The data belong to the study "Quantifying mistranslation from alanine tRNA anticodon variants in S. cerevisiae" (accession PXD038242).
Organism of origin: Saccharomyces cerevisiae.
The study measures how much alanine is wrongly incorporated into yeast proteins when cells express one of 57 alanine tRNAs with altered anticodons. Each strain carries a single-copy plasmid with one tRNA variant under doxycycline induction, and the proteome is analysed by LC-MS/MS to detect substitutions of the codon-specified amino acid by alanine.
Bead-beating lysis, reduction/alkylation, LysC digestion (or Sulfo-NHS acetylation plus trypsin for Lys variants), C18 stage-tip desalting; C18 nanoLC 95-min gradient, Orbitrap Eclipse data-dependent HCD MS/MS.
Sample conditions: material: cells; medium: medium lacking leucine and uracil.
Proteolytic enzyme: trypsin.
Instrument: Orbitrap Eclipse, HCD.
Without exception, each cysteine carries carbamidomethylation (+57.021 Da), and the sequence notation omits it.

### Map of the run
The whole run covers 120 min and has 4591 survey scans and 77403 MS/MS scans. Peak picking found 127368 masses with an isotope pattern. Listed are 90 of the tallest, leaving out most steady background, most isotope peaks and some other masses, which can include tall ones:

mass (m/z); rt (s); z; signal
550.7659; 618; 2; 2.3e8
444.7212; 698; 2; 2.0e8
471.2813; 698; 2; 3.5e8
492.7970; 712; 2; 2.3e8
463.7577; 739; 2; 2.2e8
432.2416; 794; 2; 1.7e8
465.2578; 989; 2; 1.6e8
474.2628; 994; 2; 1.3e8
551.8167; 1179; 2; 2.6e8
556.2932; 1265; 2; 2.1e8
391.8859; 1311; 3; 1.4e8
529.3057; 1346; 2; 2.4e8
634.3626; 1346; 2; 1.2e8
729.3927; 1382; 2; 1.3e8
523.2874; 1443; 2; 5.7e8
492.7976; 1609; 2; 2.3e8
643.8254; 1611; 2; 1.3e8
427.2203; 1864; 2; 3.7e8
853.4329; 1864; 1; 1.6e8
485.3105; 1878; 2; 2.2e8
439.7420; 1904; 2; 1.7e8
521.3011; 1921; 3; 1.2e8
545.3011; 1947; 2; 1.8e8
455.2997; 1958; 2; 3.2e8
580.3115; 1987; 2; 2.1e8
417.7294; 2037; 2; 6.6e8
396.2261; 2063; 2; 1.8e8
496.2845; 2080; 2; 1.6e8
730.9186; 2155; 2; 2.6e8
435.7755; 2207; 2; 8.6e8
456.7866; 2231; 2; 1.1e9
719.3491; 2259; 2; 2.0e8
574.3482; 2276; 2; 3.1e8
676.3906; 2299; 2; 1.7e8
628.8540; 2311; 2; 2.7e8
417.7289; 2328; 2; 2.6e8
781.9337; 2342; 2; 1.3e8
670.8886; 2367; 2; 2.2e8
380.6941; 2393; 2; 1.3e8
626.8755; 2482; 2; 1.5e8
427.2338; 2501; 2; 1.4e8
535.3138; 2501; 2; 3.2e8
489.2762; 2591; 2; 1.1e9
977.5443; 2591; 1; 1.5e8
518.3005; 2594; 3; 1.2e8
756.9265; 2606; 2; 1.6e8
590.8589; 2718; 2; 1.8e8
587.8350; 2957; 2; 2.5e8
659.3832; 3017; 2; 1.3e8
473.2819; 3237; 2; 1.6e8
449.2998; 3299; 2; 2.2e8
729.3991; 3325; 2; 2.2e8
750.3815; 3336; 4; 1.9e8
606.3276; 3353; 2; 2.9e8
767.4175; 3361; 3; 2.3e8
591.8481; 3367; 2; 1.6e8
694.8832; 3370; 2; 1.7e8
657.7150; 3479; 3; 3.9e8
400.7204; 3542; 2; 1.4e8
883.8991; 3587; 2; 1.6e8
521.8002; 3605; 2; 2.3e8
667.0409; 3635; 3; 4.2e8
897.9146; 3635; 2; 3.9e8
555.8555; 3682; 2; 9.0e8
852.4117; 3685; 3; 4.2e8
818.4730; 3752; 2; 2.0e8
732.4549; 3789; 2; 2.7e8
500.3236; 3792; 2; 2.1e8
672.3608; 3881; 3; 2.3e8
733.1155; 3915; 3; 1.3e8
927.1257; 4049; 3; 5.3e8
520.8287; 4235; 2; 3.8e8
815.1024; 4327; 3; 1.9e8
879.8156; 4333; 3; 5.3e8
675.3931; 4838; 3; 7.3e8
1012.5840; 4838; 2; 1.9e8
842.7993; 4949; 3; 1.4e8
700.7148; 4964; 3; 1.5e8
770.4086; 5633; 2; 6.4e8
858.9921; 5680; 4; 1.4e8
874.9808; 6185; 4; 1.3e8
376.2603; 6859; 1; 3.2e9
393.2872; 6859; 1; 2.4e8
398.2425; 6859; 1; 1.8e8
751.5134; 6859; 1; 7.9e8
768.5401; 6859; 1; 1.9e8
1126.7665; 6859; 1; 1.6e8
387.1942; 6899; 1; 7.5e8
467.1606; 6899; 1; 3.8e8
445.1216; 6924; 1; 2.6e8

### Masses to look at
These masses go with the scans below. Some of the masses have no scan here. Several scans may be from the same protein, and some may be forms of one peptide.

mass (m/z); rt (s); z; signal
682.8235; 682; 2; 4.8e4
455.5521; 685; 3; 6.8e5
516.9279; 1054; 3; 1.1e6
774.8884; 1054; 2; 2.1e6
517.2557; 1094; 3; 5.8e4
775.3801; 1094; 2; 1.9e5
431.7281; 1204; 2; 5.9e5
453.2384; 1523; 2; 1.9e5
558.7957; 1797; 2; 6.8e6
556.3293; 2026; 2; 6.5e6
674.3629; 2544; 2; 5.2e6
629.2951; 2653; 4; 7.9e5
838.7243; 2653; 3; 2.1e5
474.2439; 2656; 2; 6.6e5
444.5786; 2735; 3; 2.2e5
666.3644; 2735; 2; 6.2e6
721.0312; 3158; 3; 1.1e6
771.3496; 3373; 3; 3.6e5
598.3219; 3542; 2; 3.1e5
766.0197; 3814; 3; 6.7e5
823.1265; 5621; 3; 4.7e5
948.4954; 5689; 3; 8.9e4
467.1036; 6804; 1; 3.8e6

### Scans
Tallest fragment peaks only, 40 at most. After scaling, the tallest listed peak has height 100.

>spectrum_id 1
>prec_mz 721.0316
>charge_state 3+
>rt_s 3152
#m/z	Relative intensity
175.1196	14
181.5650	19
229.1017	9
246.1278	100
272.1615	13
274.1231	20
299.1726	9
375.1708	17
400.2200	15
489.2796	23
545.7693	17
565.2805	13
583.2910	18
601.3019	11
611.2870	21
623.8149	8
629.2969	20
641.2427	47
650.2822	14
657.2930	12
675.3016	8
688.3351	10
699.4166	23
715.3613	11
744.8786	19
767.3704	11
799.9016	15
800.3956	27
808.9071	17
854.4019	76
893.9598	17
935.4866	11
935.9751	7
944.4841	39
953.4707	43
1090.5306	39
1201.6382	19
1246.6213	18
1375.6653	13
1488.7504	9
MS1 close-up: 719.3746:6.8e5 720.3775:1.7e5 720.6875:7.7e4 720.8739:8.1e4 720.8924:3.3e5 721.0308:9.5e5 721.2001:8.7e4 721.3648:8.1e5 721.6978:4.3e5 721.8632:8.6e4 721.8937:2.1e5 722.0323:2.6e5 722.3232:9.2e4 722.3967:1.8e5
Match: CLTK(ac)QLEGVHVSYDNSIR - secure, 99%
What each peak is: y1 175.1196, y4 489.2796, y6 767.3704, y7 854.4019, y8 953.4707, y9 1090.5306, y9++ 545.7693, y11 1246.6213, y11++ 623.8149, y12 1375.6653, y12++ 688.3351, y13 1488.7504, y13++ 744.8786, y14++ 808.9071, y15++ 893.9598, y16++ 944.4841, b2 274.1231, b3 375.1708, y14-H2O++ 799.9016, y14-NH3++ 800.3956, y16-H2O++ 935.4866, y16-NH3++ 935.9751, a2 246.1278, p-NH3+++ 715.3613, internal-TK(ac) 272.1615, internal-K(ac)Q 299.1726, internal-TK(ac)Q 400.2200

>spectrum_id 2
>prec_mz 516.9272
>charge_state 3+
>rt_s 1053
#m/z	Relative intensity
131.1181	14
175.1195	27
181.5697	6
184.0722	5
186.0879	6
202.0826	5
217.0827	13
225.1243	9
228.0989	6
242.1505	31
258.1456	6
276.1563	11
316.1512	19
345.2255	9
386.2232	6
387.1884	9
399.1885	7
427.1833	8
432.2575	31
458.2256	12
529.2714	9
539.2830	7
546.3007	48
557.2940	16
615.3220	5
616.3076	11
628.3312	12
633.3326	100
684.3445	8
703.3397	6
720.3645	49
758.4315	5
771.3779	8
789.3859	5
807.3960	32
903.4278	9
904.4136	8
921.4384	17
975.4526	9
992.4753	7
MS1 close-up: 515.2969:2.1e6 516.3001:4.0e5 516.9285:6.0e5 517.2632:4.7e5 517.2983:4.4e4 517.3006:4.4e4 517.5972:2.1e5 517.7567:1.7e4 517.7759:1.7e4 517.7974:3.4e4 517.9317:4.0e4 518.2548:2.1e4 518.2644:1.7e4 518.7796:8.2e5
Match: LQTDVANSSSNSK(ac)R - secure, 99%
What each peak is: y1 175.1195, y2 345.2255, y3 432.2575, y4 546.3007, y5 633.3326, y6 720.3645, y7 807.3960, y8 921.4384, y9 992.4753, b2 242.1505, b4 458.2256, b5 557.2940, b6 628.3312, y4-NH3 529.2714, y5-H2O 615.3220, y5-NH3 616.3076, y6-NH3 703.3397, y7-H2O 789.3859, y8-H2O 903.4278, y8-NH3 904.4136, y9-NH3 975.4526, b2-NH3 225.1243, b5-H2O 539.2830, internal-NS-H2O 184.0722, internal-AN 186.0879, internal-NS 202.0826, internal-TD 217.0827, internal-SK(ac) 258.1456, internal-TDV 316.1512, internal-TDVA 387.1884

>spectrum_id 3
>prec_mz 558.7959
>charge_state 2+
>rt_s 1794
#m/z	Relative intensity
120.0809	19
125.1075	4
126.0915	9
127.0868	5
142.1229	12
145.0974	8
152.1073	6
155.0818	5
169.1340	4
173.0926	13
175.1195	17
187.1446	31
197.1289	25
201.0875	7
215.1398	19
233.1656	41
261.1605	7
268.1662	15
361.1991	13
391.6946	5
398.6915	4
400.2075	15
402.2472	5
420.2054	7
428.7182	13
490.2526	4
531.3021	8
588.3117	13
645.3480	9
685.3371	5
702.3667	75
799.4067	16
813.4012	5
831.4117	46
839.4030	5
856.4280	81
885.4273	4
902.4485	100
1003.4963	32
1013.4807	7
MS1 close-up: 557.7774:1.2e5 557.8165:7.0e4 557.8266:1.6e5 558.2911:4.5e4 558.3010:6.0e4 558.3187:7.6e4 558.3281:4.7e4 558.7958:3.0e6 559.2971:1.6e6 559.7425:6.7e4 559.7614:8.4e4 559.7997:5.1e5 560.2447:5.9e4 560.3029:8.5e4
Match: LTAEGNK(ac)WR - secure, 99%
What each peak is: y1 175.1195, y2 361.1991, y3 531.3021, y4 645.3480, y5 702.3667, y6 831.4117, y7 902.4485, y8 1003.4963, b2 215.1398, y5-NH3 685.3371, y6-H2O 813.4012, y7-NH3 885.4273, b2-H2O 197.1289, b3-H2O 268.1662, a2 187.1446, internal-TA-CO 145.0974, internal-TA-H2O 155.0818, internal-TA 173.0926, internal-AE 201.0875, immonium K(ac)-NH3 126.0915

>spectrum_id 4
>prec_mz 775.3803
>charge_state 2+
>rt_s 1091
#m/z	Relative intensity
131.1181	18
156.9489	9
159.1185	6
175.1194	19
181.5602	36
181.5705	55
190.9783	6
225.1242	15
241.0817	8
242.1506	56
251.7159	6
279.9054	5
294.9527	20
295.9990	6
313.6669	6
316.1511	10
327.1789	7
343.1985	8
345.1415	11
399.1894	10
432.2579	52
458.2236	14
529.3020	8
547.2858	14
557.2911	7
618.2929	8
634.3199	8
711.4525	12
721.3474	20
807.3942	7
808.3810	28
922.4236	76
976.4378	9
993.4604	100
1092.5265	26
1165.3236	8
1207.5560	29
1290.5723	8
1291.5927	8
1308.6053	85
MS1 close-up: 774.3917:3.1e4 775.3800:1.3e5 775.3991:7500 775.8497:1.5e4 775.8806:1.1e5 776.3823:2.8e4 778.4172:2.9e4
Compared with scan 2, this peptide measures about 0.99 Da heavier. The peaks in common include that scan's b2, b4, b5 and y1. Shifted by that mass: scan 2's y4 to 547.2858, y5 to 634.3199, y6 to 721.3474, y7 to 808.3810, y8 to 922.4236.
Match: LQTDVANSSSNSK(carb)R - probable, 90%
What each peak is: y1 175.1194, y4 547.2858, y5 634.3199, y6 721.3474, y7 808.3810, y8 922.4236, y9 993.4604, y10 1092.5265, y11 1207.5560, y12 1308.6053, b2 242.1506, b3 343.1985, b4 458.2236, b5 557.2911, y9-NH3 976.4378, y12-H2O 1290.5723, y12-NH3 1291.5927, b2-NH3 225.1242

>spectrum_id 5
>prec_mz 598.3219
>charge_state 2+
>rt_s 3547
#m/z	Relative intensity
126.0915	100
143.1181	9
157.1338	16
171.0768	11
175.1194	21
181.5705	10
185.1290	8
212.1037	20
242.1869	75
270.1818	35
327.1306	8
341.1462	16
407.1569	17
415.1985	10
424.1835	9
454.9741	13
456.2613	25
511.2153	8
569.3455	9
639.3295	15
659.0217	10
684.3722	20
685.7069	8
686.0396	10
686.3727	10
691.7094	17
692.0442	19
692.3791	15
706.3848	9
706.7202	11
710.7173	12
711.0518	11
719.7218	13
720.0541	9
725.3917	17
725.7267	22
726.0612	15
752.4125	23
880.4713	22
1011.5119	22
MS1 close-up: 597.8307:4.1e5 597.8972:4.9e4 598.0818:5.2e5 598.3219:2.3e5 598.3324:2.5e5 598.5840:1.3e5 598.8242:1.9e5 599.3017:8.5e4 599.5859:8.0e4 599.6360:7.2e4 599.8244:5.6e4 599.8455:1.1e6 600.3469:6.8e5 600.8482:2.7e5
Match: ALMQLK(ac)YMR - secure, 99%
What each peak is: y1 175.1194, y4 639.3295, y5 752.4125, y6 880.4713, y7 1011.5119, b2 185.1290, a2 157.1338, immonium K(ac)-NH3 126.0915, immonium K(ac) 143.1181

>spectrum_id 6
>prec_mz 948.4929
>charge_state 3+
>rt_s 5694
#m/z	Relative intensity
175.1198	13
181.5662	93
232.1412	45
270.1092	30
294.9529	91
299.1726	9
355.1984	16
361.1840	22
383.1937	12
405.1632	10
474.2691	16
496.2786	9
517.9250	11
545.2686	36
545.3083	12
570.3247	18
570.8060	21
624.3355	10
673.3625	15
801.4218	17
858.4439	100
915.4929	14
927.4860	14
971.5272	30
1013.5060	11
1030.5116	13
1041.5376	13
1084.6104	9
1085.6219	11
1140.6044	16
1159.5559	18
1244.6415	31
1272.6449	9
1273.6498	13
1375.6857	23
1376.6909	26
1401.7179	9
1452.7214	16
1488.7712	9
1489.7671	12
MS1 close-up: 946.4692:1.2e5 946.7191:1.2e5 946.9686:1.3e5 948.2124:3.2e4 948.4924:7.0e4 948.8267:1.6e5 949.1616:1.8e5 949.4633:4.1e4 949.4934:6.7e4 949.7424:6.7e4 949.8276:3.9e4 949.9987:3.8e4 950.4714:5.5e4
Match: ALSGAK(ac)GSNVNVSQIMCLLGQQALEGR - secure, 99%
What each peak is: y1 175.1198, y2 232.1412, y3 361.1840, y4 474.2691, y5 545.3083, y6 673.3625, y7 801.4218, y8 858.4439, y9 971.5272, y10 1084.6104, y11 1244.6415, y12 1375.6857, y13 1488.7712, b6 570.3247, b10 927.4860, b11 1041.5376, b12 1140.6044, b12++ 570.8060, b20-NH3++ 1013.5060, internal-GAK(ac) 299.1726, internal-IMC 405.1632, y10 13C 1085.6219, y12 13C 1376.6909, y13 13C 1489.7671

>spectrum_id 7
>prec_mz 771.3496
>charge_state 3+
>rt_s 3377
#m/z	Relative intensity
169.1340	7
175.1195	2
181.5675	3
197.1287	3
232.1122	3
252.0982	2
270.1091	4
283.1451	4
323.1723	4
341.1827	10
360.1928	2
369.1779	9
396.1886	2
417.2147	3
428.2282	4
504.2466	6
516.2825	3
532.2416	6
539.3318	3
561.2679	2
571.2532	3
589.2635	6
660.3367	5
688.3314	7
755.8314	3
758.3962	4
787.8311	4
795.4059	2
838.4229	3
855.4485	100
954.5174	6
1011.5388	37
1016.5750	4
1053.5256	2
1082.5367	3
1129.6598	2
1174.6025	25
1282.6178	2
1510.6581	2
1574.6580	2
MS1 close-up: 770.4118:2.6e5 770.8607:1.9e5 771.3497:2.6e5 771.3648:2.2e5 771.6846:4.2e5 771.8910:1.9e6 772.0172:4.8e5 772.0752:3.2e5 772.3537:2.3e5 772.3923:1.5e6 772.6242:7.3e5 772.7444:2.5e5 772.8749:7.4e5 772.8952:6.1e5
Match: FYSGIK(ac)PQEYYFHCM(ox)AGR - uncertain, 45%; (ac)-FYSGIKPQEYYFHCM(ox)AGR - outside chance, 10%
The site of the modification is ambiguous.
What each peak is (top candidate): y1 175.1195, y12 1574.6580, y12++ 787.8311, y12-CH4SO 1510.6581, y12-CH4SO++ 755.8314, a2 283.1451

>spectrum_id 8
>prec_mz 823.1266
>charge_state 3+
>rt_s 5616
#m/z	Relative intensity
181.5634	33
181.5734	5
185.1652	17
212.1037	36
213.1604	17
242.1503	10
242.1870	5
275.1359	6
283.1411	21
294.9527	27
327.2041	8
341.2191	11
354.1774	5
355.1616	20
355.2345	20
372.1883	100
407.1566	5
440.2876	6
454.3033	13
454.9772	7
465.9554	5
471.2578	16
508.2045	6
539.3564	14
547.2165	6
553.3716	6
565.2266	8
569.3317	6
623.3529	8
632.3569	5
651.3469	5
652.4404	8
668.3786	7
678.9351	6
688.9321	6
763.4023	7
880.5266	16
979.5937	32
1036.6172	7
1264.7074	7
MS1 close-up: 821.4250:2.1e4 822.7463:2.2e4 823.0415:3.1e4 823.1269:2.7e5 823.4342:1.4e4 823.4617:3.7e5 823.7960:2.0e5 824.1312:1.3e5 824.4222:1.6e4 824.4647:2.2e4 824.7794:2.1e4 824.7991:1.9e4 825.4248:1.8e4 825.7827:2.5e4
Match: IVVGK(ac)LNNVGTGSFDVLAK(ac)VPNAA - uncertain, 40%
What each peak is: y3 275.1359, y4 372.1883, y5 471.2578, b2 213.1604, b5 539.3564, b6 652.4404, b8 880.5266, b9 979.5937, b10 1036.6172, b11++ 569.3317, y4-H2O 354.1774, y4-NH3 355.1616, b13-H2O++ 632.3569, b15-H2O++ 763.4023, a2 185.1652, internal-PN 212.1037, internal-AK(ac) 242.1503, internal-PNA 283.1411, internal-VGK(ac) 327.2041, internal-GK(ac)L 341.2191, internal-LAK(ac) 355.2345, internal-GSFD 407.1566, internal-VGK(ac)L 440.2876, internal-VLAK(ac) 454.3033

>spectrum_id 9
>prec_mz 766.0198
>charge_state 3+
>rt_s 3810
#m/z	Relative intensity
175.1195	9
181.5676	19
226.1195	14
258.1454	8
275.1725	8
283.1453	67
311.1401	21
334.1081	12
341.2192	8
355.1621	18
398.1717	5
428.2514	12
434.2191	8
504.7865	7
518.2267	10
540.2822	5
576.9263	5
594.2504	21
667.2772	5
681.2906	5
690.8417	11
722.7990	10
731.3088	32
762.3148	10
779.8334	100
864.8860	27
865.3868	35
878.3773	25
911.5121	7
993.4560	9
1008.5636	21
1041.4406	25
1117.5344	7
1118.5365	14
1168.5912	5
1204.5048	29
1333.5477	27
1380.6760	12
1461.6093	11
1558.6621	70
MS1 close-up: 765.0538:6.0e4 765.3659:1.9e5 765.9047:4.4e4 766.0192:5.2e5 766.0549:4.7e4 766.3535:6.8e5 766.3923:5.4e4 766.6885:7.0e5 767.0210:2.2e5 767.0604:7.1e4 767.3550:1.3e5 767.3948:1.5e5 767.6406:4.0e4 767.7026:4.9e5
Match: FYSGIK(ac)PQEYYFHCMAGR - secure, 99%
What each peak is: y1 175.1195, y4 434.2191, y5 594.2504, y6 731.3088, y7 878.3773, y8 1041.4406, y9 1204.5048, y10 1333.5477, y10++ 667.2772, y11 1461.6093, y12 1558.6621, y12++ 779.8334, y13++ 864.8860, y16++ 993.4560, b2 311.1401, b3 398.1717, y11-NH3++ 722.7990, a2 283.1453, internal-PQ 226.1195, internal-SGI 258.1454, internal-GIK(ac) 341.2192, internal-PQE 355.1621, internal-SGIK(ac) 428.2514, internal-PQEY 518.2267, internal-PQEYY 681.2906, y13++ 13C 865.3868

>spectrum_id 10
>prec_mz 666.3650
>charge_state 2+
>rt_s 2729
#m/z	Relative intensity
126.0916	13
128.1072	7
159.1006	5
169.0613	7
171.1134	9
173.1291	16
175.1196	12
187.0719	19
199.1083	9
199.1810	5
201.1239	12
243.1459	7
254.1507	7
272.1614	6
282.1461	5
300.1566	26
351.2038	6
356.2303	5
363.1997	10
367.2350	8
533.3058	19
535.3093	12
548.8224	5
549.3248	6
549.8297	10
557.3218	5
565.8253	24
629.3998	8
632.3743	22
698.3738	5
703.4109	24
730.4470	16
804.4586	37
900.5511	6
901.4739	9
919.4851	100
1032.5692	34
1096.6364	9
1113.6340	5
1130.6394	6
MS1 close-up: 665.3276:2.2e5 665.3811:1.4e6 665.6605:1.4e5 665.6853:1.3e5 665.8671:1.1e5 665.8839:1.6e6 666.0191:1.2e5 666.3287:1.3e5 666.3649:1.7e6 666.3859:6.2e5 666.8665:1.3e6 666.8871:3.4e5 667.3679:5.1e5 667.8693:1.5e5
Match: EGLIDTAVK(ac)TSR - secure, 99%
What each peak is: y1 175.1196, y3 363.1997, y4 533.3058, y5 632.3743, y6 703.4109, y7 804.4586, y8 919.4851, y9 1032.5692, b2 187.0719, b3 300.1566, y8-H2O 901.4739, b2-H2O 169.0613, b3-H2O 282.1461, a3 272.1614, internal-GL 171.1134, immonium K(ac)-NH3 126.0916

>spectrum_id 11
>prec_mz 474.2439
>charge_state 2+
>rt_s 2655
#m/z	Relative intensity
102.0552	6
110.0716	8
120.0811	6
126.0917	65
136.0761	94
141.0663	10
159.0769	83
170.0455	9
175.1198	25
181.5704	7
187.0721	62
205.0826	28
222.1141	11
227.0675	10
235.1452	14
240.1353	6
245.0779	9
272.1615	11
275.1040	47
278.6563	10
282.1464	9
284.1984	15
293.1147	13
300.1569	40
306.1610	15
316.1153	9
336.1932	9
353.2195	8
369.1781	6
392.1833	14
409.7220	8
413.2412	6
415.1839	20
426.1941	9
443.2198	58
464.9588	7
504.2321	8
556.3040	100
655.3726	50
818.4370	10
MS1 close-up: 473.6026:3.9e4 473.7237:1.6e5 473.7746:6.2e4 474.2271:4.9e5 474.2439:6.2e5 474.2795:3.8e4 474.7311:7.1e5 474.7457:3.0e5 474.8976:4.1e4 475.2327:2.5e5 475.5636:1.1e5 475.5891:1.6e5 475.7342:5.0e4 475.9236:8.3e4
Match: (ac)-SYVIHMR - probable, 90%
What each peak is: y1 175.1198, y2 306.1610, y3 443.2198, y4 556.3040, y4++ 278.6563, y5 655.3726, y6 818.4370, y6++ 409.7220, b2 293.1147, b3 392.1833, y3-NH3 426.1941, b2-H2O 275.1040, a1 102.0552, immonium H 110.0716, immonium Y 136.0761

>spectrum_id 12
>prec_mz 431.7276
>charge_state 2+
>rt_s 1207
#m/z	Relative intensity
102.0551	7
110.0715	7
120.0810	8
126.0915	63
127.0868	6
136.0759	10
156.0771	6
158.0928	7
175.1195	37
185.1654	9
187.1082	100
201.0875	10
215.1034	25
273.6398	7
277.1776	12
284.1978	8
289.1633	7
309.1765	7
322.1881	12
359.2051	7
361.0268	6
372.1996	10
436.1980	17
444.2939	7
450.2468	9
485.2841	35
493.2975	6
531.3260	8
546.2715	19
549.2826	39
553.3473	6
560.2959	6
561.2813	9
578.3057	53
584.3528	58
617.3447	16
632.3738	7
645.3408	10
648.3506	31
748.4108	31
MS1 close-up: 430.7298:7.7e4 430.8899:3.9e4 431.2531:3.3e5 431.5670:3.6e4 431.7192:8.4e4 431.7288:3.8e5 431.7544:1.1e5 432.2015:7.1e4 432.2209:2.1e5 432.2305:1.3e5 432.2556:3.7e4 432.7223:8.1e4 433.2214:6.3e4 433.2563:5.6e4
Match: DVVLM(ox)NR - secure, 99%
What each peak is: y1 175.1195, y2 289.1633, y3 436.1980, y4 549.2826, y5 648.3506, b2 215.1034, y1-NH3 158.0928, y3-CH4SO 372.1996, y4-CH4SO 485.2841, y5-CH4SO 584.3528, a2 187.1082

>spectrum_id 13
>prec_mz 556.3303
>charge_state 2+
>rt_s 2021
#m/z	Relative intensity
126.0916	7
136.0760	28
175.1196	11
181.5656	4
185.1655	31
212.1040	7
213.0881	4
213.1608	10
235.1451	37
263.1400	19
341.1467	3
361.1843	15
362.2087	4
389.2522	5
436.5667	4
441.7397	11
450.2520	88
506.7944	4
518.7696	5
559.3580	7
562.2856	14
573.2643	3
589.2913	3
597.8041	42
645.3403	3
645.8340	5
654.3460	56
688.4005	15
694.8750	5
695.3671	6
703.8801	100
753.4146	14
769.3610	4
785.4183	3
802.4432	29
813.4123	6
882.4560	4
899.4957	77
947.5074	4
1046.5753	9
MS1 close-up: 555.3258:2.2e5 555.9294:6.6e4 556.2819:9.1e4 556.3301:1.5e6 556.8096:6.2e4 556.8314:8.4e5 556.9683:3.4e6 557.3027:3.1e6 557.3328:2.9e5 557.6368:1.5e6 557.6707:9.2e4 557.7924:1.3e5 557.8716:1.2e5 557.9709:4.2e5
Match: VLPNEK(ac)TLR - secure, 99%
What each peak is: y1 175.1196, y3 389.2522, y4 559.3580, y5 688.4005, y6 802.4432, y7 899.4957, y7++ 450.2520, y8++ 506.7944, b2 213.1608, b6++ 362.2087, y6-NH3 785.4183, y7-NH3++ 441.7397, a2 185.1655, internal-PN 212.1040, internal-PNE 341.1467, immonium K(ac)-NH3 126.0916

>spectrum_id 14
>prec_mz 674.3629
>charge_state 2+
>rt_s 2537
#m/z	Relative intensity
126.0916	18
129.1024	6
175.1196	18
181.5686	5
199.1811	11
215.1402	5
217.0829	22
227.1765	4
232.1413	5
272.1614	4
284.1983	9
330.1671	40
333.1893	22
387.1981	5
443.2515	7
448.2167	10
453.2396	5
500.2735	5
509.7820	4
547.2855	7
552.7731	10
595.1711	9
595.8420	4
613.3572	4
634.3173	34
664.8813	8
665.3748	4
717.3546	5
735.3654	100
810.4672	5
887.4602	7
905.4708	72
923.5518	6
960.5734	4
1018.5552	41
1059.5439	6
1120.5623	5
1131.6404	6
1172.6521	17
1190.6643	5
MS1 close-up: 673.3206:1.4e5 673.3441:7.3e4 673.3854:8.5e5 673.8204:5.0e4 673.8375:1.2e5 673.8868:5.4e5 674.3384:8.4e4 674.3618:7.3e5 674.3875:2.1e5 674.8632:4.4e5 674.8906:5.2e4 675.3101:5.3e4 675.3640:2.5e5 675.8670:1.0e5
Match: TDILK(ac)TSVDTGR - secure, 99%
What each peak is: y1 175.1196, y2 232.1413, y3 333.1893, y4 448.2167, y5 547.2855, y6 634.3173, y7 735.3654, y8 905.4708, y8++ 453.2396, y9 1018.5552, y9++ 509.7820, y10 1131.6404, b2 217.0829, b3 330.1671, b4 443.2515, b5 613.3572, y7-H2O 717.3546, y8-H2O 887.4602, internal-IL-CO 199.1811, internal-IL 227.1765, internal-K(ac)T 272.1614, internal-LK(ac) 284.1983, immonium K(ac)-NH3 126.0916

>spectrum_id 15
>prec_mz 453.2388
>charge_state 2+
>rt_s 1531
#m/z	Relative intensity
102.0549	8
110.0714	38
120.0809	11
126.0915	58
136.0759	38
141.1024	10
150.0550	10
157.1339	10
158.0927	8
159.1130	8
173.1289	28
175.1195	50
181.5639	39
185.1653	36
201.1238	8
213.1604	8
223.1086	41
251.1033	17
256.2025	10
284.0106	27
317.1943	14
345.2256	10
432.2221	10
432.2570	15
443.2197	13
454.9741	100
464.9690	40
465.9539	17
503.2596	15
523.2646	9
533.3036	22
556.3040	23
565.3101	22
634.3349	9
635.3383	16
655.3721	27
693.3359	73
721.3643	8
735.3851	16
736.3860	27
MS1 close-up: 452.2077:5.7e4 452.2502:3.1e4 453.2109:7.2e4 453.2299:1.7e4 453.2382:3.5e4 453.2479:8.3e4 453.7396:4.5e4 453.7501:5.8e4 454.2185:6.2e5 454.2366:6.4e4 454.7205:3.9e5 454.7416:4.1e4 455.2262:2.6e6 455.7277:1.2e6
Against scan 11, this peptide measures about 42.01 Da lighter. Recurring here: that scan's y1, y3, y4 and y5. Moved by the same mass: that scan's b2 to 251.1033.
Match: SYVIHMR - probable, 90%
What each peak is: y1 175.1195, y3 443.2197, y4 556.3040, y5 655.3721, b2 251.1033, y1-NH3 158.0927, a2 223.1086, immonium H 110.0714, immonium Y 136.0759

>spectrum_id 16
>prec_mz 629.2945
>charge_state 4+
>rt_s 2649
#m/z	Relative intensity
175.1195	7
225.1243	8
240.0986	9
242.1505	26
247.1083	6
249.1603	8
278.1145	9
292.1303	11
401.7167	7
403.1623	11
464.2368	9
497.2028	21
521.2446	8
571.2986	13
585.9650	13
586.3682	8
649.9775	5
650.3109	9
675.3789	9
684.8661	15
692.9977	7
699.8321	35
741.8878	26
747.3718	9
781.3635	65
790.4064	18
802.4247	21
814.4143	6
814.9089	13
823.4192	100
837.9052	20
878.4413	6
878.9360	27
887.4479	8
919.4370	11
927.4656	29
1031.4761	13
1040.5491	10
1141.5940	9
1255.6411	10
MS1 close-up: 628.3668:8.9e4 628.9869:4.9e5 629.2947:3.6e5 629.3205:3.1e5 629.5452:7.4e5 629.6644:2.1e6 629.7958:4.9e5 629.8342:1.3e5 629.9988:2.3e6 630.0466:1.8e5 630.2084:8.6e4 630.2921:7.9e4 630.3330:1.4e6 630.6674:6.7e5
Match: EQYQQYIYGCIRPEDGHTTR - probable, 90%
What each peak is: y1 175.1195, y5 571.2986, y12++ 699.8321, y13++ 781.3635, y13+++ 521.2446, y14++ 837.9052, y15++ 919.4370, b2-H2O 240.0986, b3-H2O 403.1623

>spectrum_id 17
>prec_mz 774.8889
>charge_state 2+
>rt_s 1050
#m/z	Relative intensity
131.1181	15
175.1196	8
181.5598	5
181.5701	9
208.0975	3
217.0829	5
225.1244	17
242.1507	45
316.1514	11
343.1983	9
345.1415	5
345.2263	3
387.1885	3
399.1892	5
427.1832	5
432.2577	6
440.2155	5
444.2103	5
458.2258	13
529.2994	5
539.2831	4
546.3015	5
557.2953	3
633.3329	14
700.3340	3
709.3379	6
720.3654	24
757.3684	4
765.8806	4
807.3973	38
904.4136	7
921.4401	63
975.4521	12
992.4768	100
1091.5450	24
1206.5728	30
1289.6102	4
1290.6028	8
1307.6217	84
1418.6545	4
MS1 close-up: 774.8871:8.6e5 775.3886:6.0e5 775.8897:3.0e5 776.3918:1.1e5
Same neutral mass as scan 2, in a different charge state and at about the same time. The peaks in common include that scan's y2, y3, y4, y5, y6, y7, y8 and y9.
Match: LQTDVANSSSNSK(ac)R - secure, 99%
What each peak is: y1 175.1196, y2 345.2263, y3 432.2577, y4 546.3015, y5 633.3329, y6 720.3654, y7 807.3973, y8 921.4401, y9 992.4768, y10 1091.5450, y11 1206.5728, y12 1307.6217, b2 242.1507, b3 343.1983, b4 458.2258, b5 557.2953, y8-NH3 904.4136, y9-NH3 975.4521, y12-H2O 1289.6102, y12-NH3 1290.6028, y13-NH3 1418.6545, y13-H2O++ 709.3379, b2-NH3 225.1244, b4-H2O 440.2155, b5-H2O 539.2831, a5 529.2994, p-H2O++ 765.8806, internal-TD 217.0829, internal-TDV 316.1514, internal-QTD 345.1415, internal-TDVA 387.1885, internal-QTDV 444.2103

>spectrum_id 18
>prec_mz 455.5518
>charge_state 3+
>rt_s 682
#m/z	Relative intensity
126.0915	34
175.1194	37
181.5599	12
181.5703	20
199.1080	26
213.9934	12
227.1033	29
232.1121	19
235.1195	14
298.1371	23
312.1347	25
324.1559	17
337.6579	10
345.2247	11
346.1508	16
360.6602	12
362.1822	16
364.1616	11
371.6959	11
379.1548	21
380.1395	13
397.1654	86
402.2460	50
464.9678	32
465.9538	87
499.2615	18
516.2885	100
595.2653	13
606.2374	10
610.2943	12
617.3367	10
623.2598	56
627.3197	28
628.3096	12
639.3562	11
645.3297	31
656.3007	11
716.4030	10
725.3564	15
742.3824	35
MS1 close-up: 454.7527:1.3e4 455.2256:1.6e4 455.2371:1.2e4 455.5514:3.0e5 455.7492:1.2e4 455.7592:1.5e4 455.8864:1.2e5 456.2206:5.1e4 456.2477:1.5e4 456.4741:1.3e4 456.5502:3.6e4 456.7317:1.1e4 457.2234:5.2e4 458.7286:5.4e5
Match: CVHPEPENGK(ac)R - secure, 99%
What each peak is: y1 175.1194, y2 345.2247, y3 402.2460, y4 516.2885, y5 645.3297, y6 742.3824, y6++ 371.6959, b3 397.1654, b5 623.2598, b5++ 312.1347, b6++ 360.6602, y4-NH3 499.2615, y5-H2O 627.3197, y5-NH3 628.3096, y6-NH3 725.3564, b3-H2O 379.1548, a2 232.1121, a5 595.2653, internal-PE-CO 199.1080, internal-PE 227.1033, internal-HP 235.1195, internal-PEP 324.1559, internal-HPE-H2O 346.1508, internal-HPE 364.1616, immonium K(ac)-NH3 126.0915

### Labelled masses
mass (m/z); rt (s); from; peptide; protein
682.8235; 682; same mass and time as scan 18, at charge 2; CVHPEPENGK(ac)R; RPA190
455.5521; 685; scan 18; CVHPEPENGK(ac)R; RPA190
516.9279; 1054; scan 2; LQTDVANSSSNSK(ac)R; RPA190
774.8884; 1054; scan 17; LQTDVANSSSNSK(ac)R; RPA190
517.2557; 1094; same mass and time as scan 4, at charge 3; LQTDVANSSSNSK(carb)R; RPA190
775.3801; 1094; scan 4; LQTDVANSSSNSK(carb)R; RPA190
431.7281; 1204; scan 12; DVVLM(ox)NR; RPA190
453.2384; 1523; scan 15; SYVIHMR; RPA190
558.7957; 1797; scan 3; LTAEGNK(ac)WR; RPA190
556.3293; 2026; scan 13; VLPNEK(ac)TLR; RPA190
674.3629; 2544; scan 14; TDILK(ac)TSVDTGR; RPA190
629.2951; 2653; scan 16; EQYQQYIYGCIRPEDGHTTR; RPA190
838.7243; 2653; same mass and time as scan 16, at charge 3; EQYQQYIYGCIRPEDGHTTR; RPA190
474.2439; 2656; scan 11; (ac)-SYVIHMR; RPA190
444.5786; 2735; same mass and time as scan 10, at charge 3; EGLIDTAVK(ac)TSR; RPA190
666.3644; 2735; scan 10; EGLIDTAVK(ac)TSR; RPA190
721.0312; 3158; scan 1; CLTK(ac)QLEGVHVSYDNSIR; RPA190
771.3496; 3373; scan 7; FYSGIK(ac)PQEYYFHCM(ox)AGR (only a guess); RPA190, if the peptide is right
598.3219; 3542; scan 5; ALMQLK(ac)YMR; RPA190
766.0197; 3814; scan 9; FYSGIK(ac)PQEYYFHCMAGR; RPA190
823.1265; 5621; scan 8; IVVGK(ac)LNNVGTGSFDVLAK(ac)VPNAA (only a guess); RPA190, if the peptide is right
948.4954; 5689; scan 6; ALSGAK(ac)GSNVNVSQIMCLLGQQALEGR; RPA190
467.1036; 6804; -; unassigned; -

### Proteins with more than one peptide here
- Scans 1, 2, 3, 4, 5, 6, 9, 10, 11, 12, 13, 14, 15, 16, 17 and 18: 13 peptides of DNA-directed RNA polymerase I subunit RPA190 (RPA190, P10964). These scans cover residues 585-591, 607-615, 690-709, 835-855, 929-955, 986-1015, 1022-1039, 1168-1176, 1289-1295, 1351-1364 and 1507-1517 of its 1664 residues. Scans 7 and 8 may belong here too.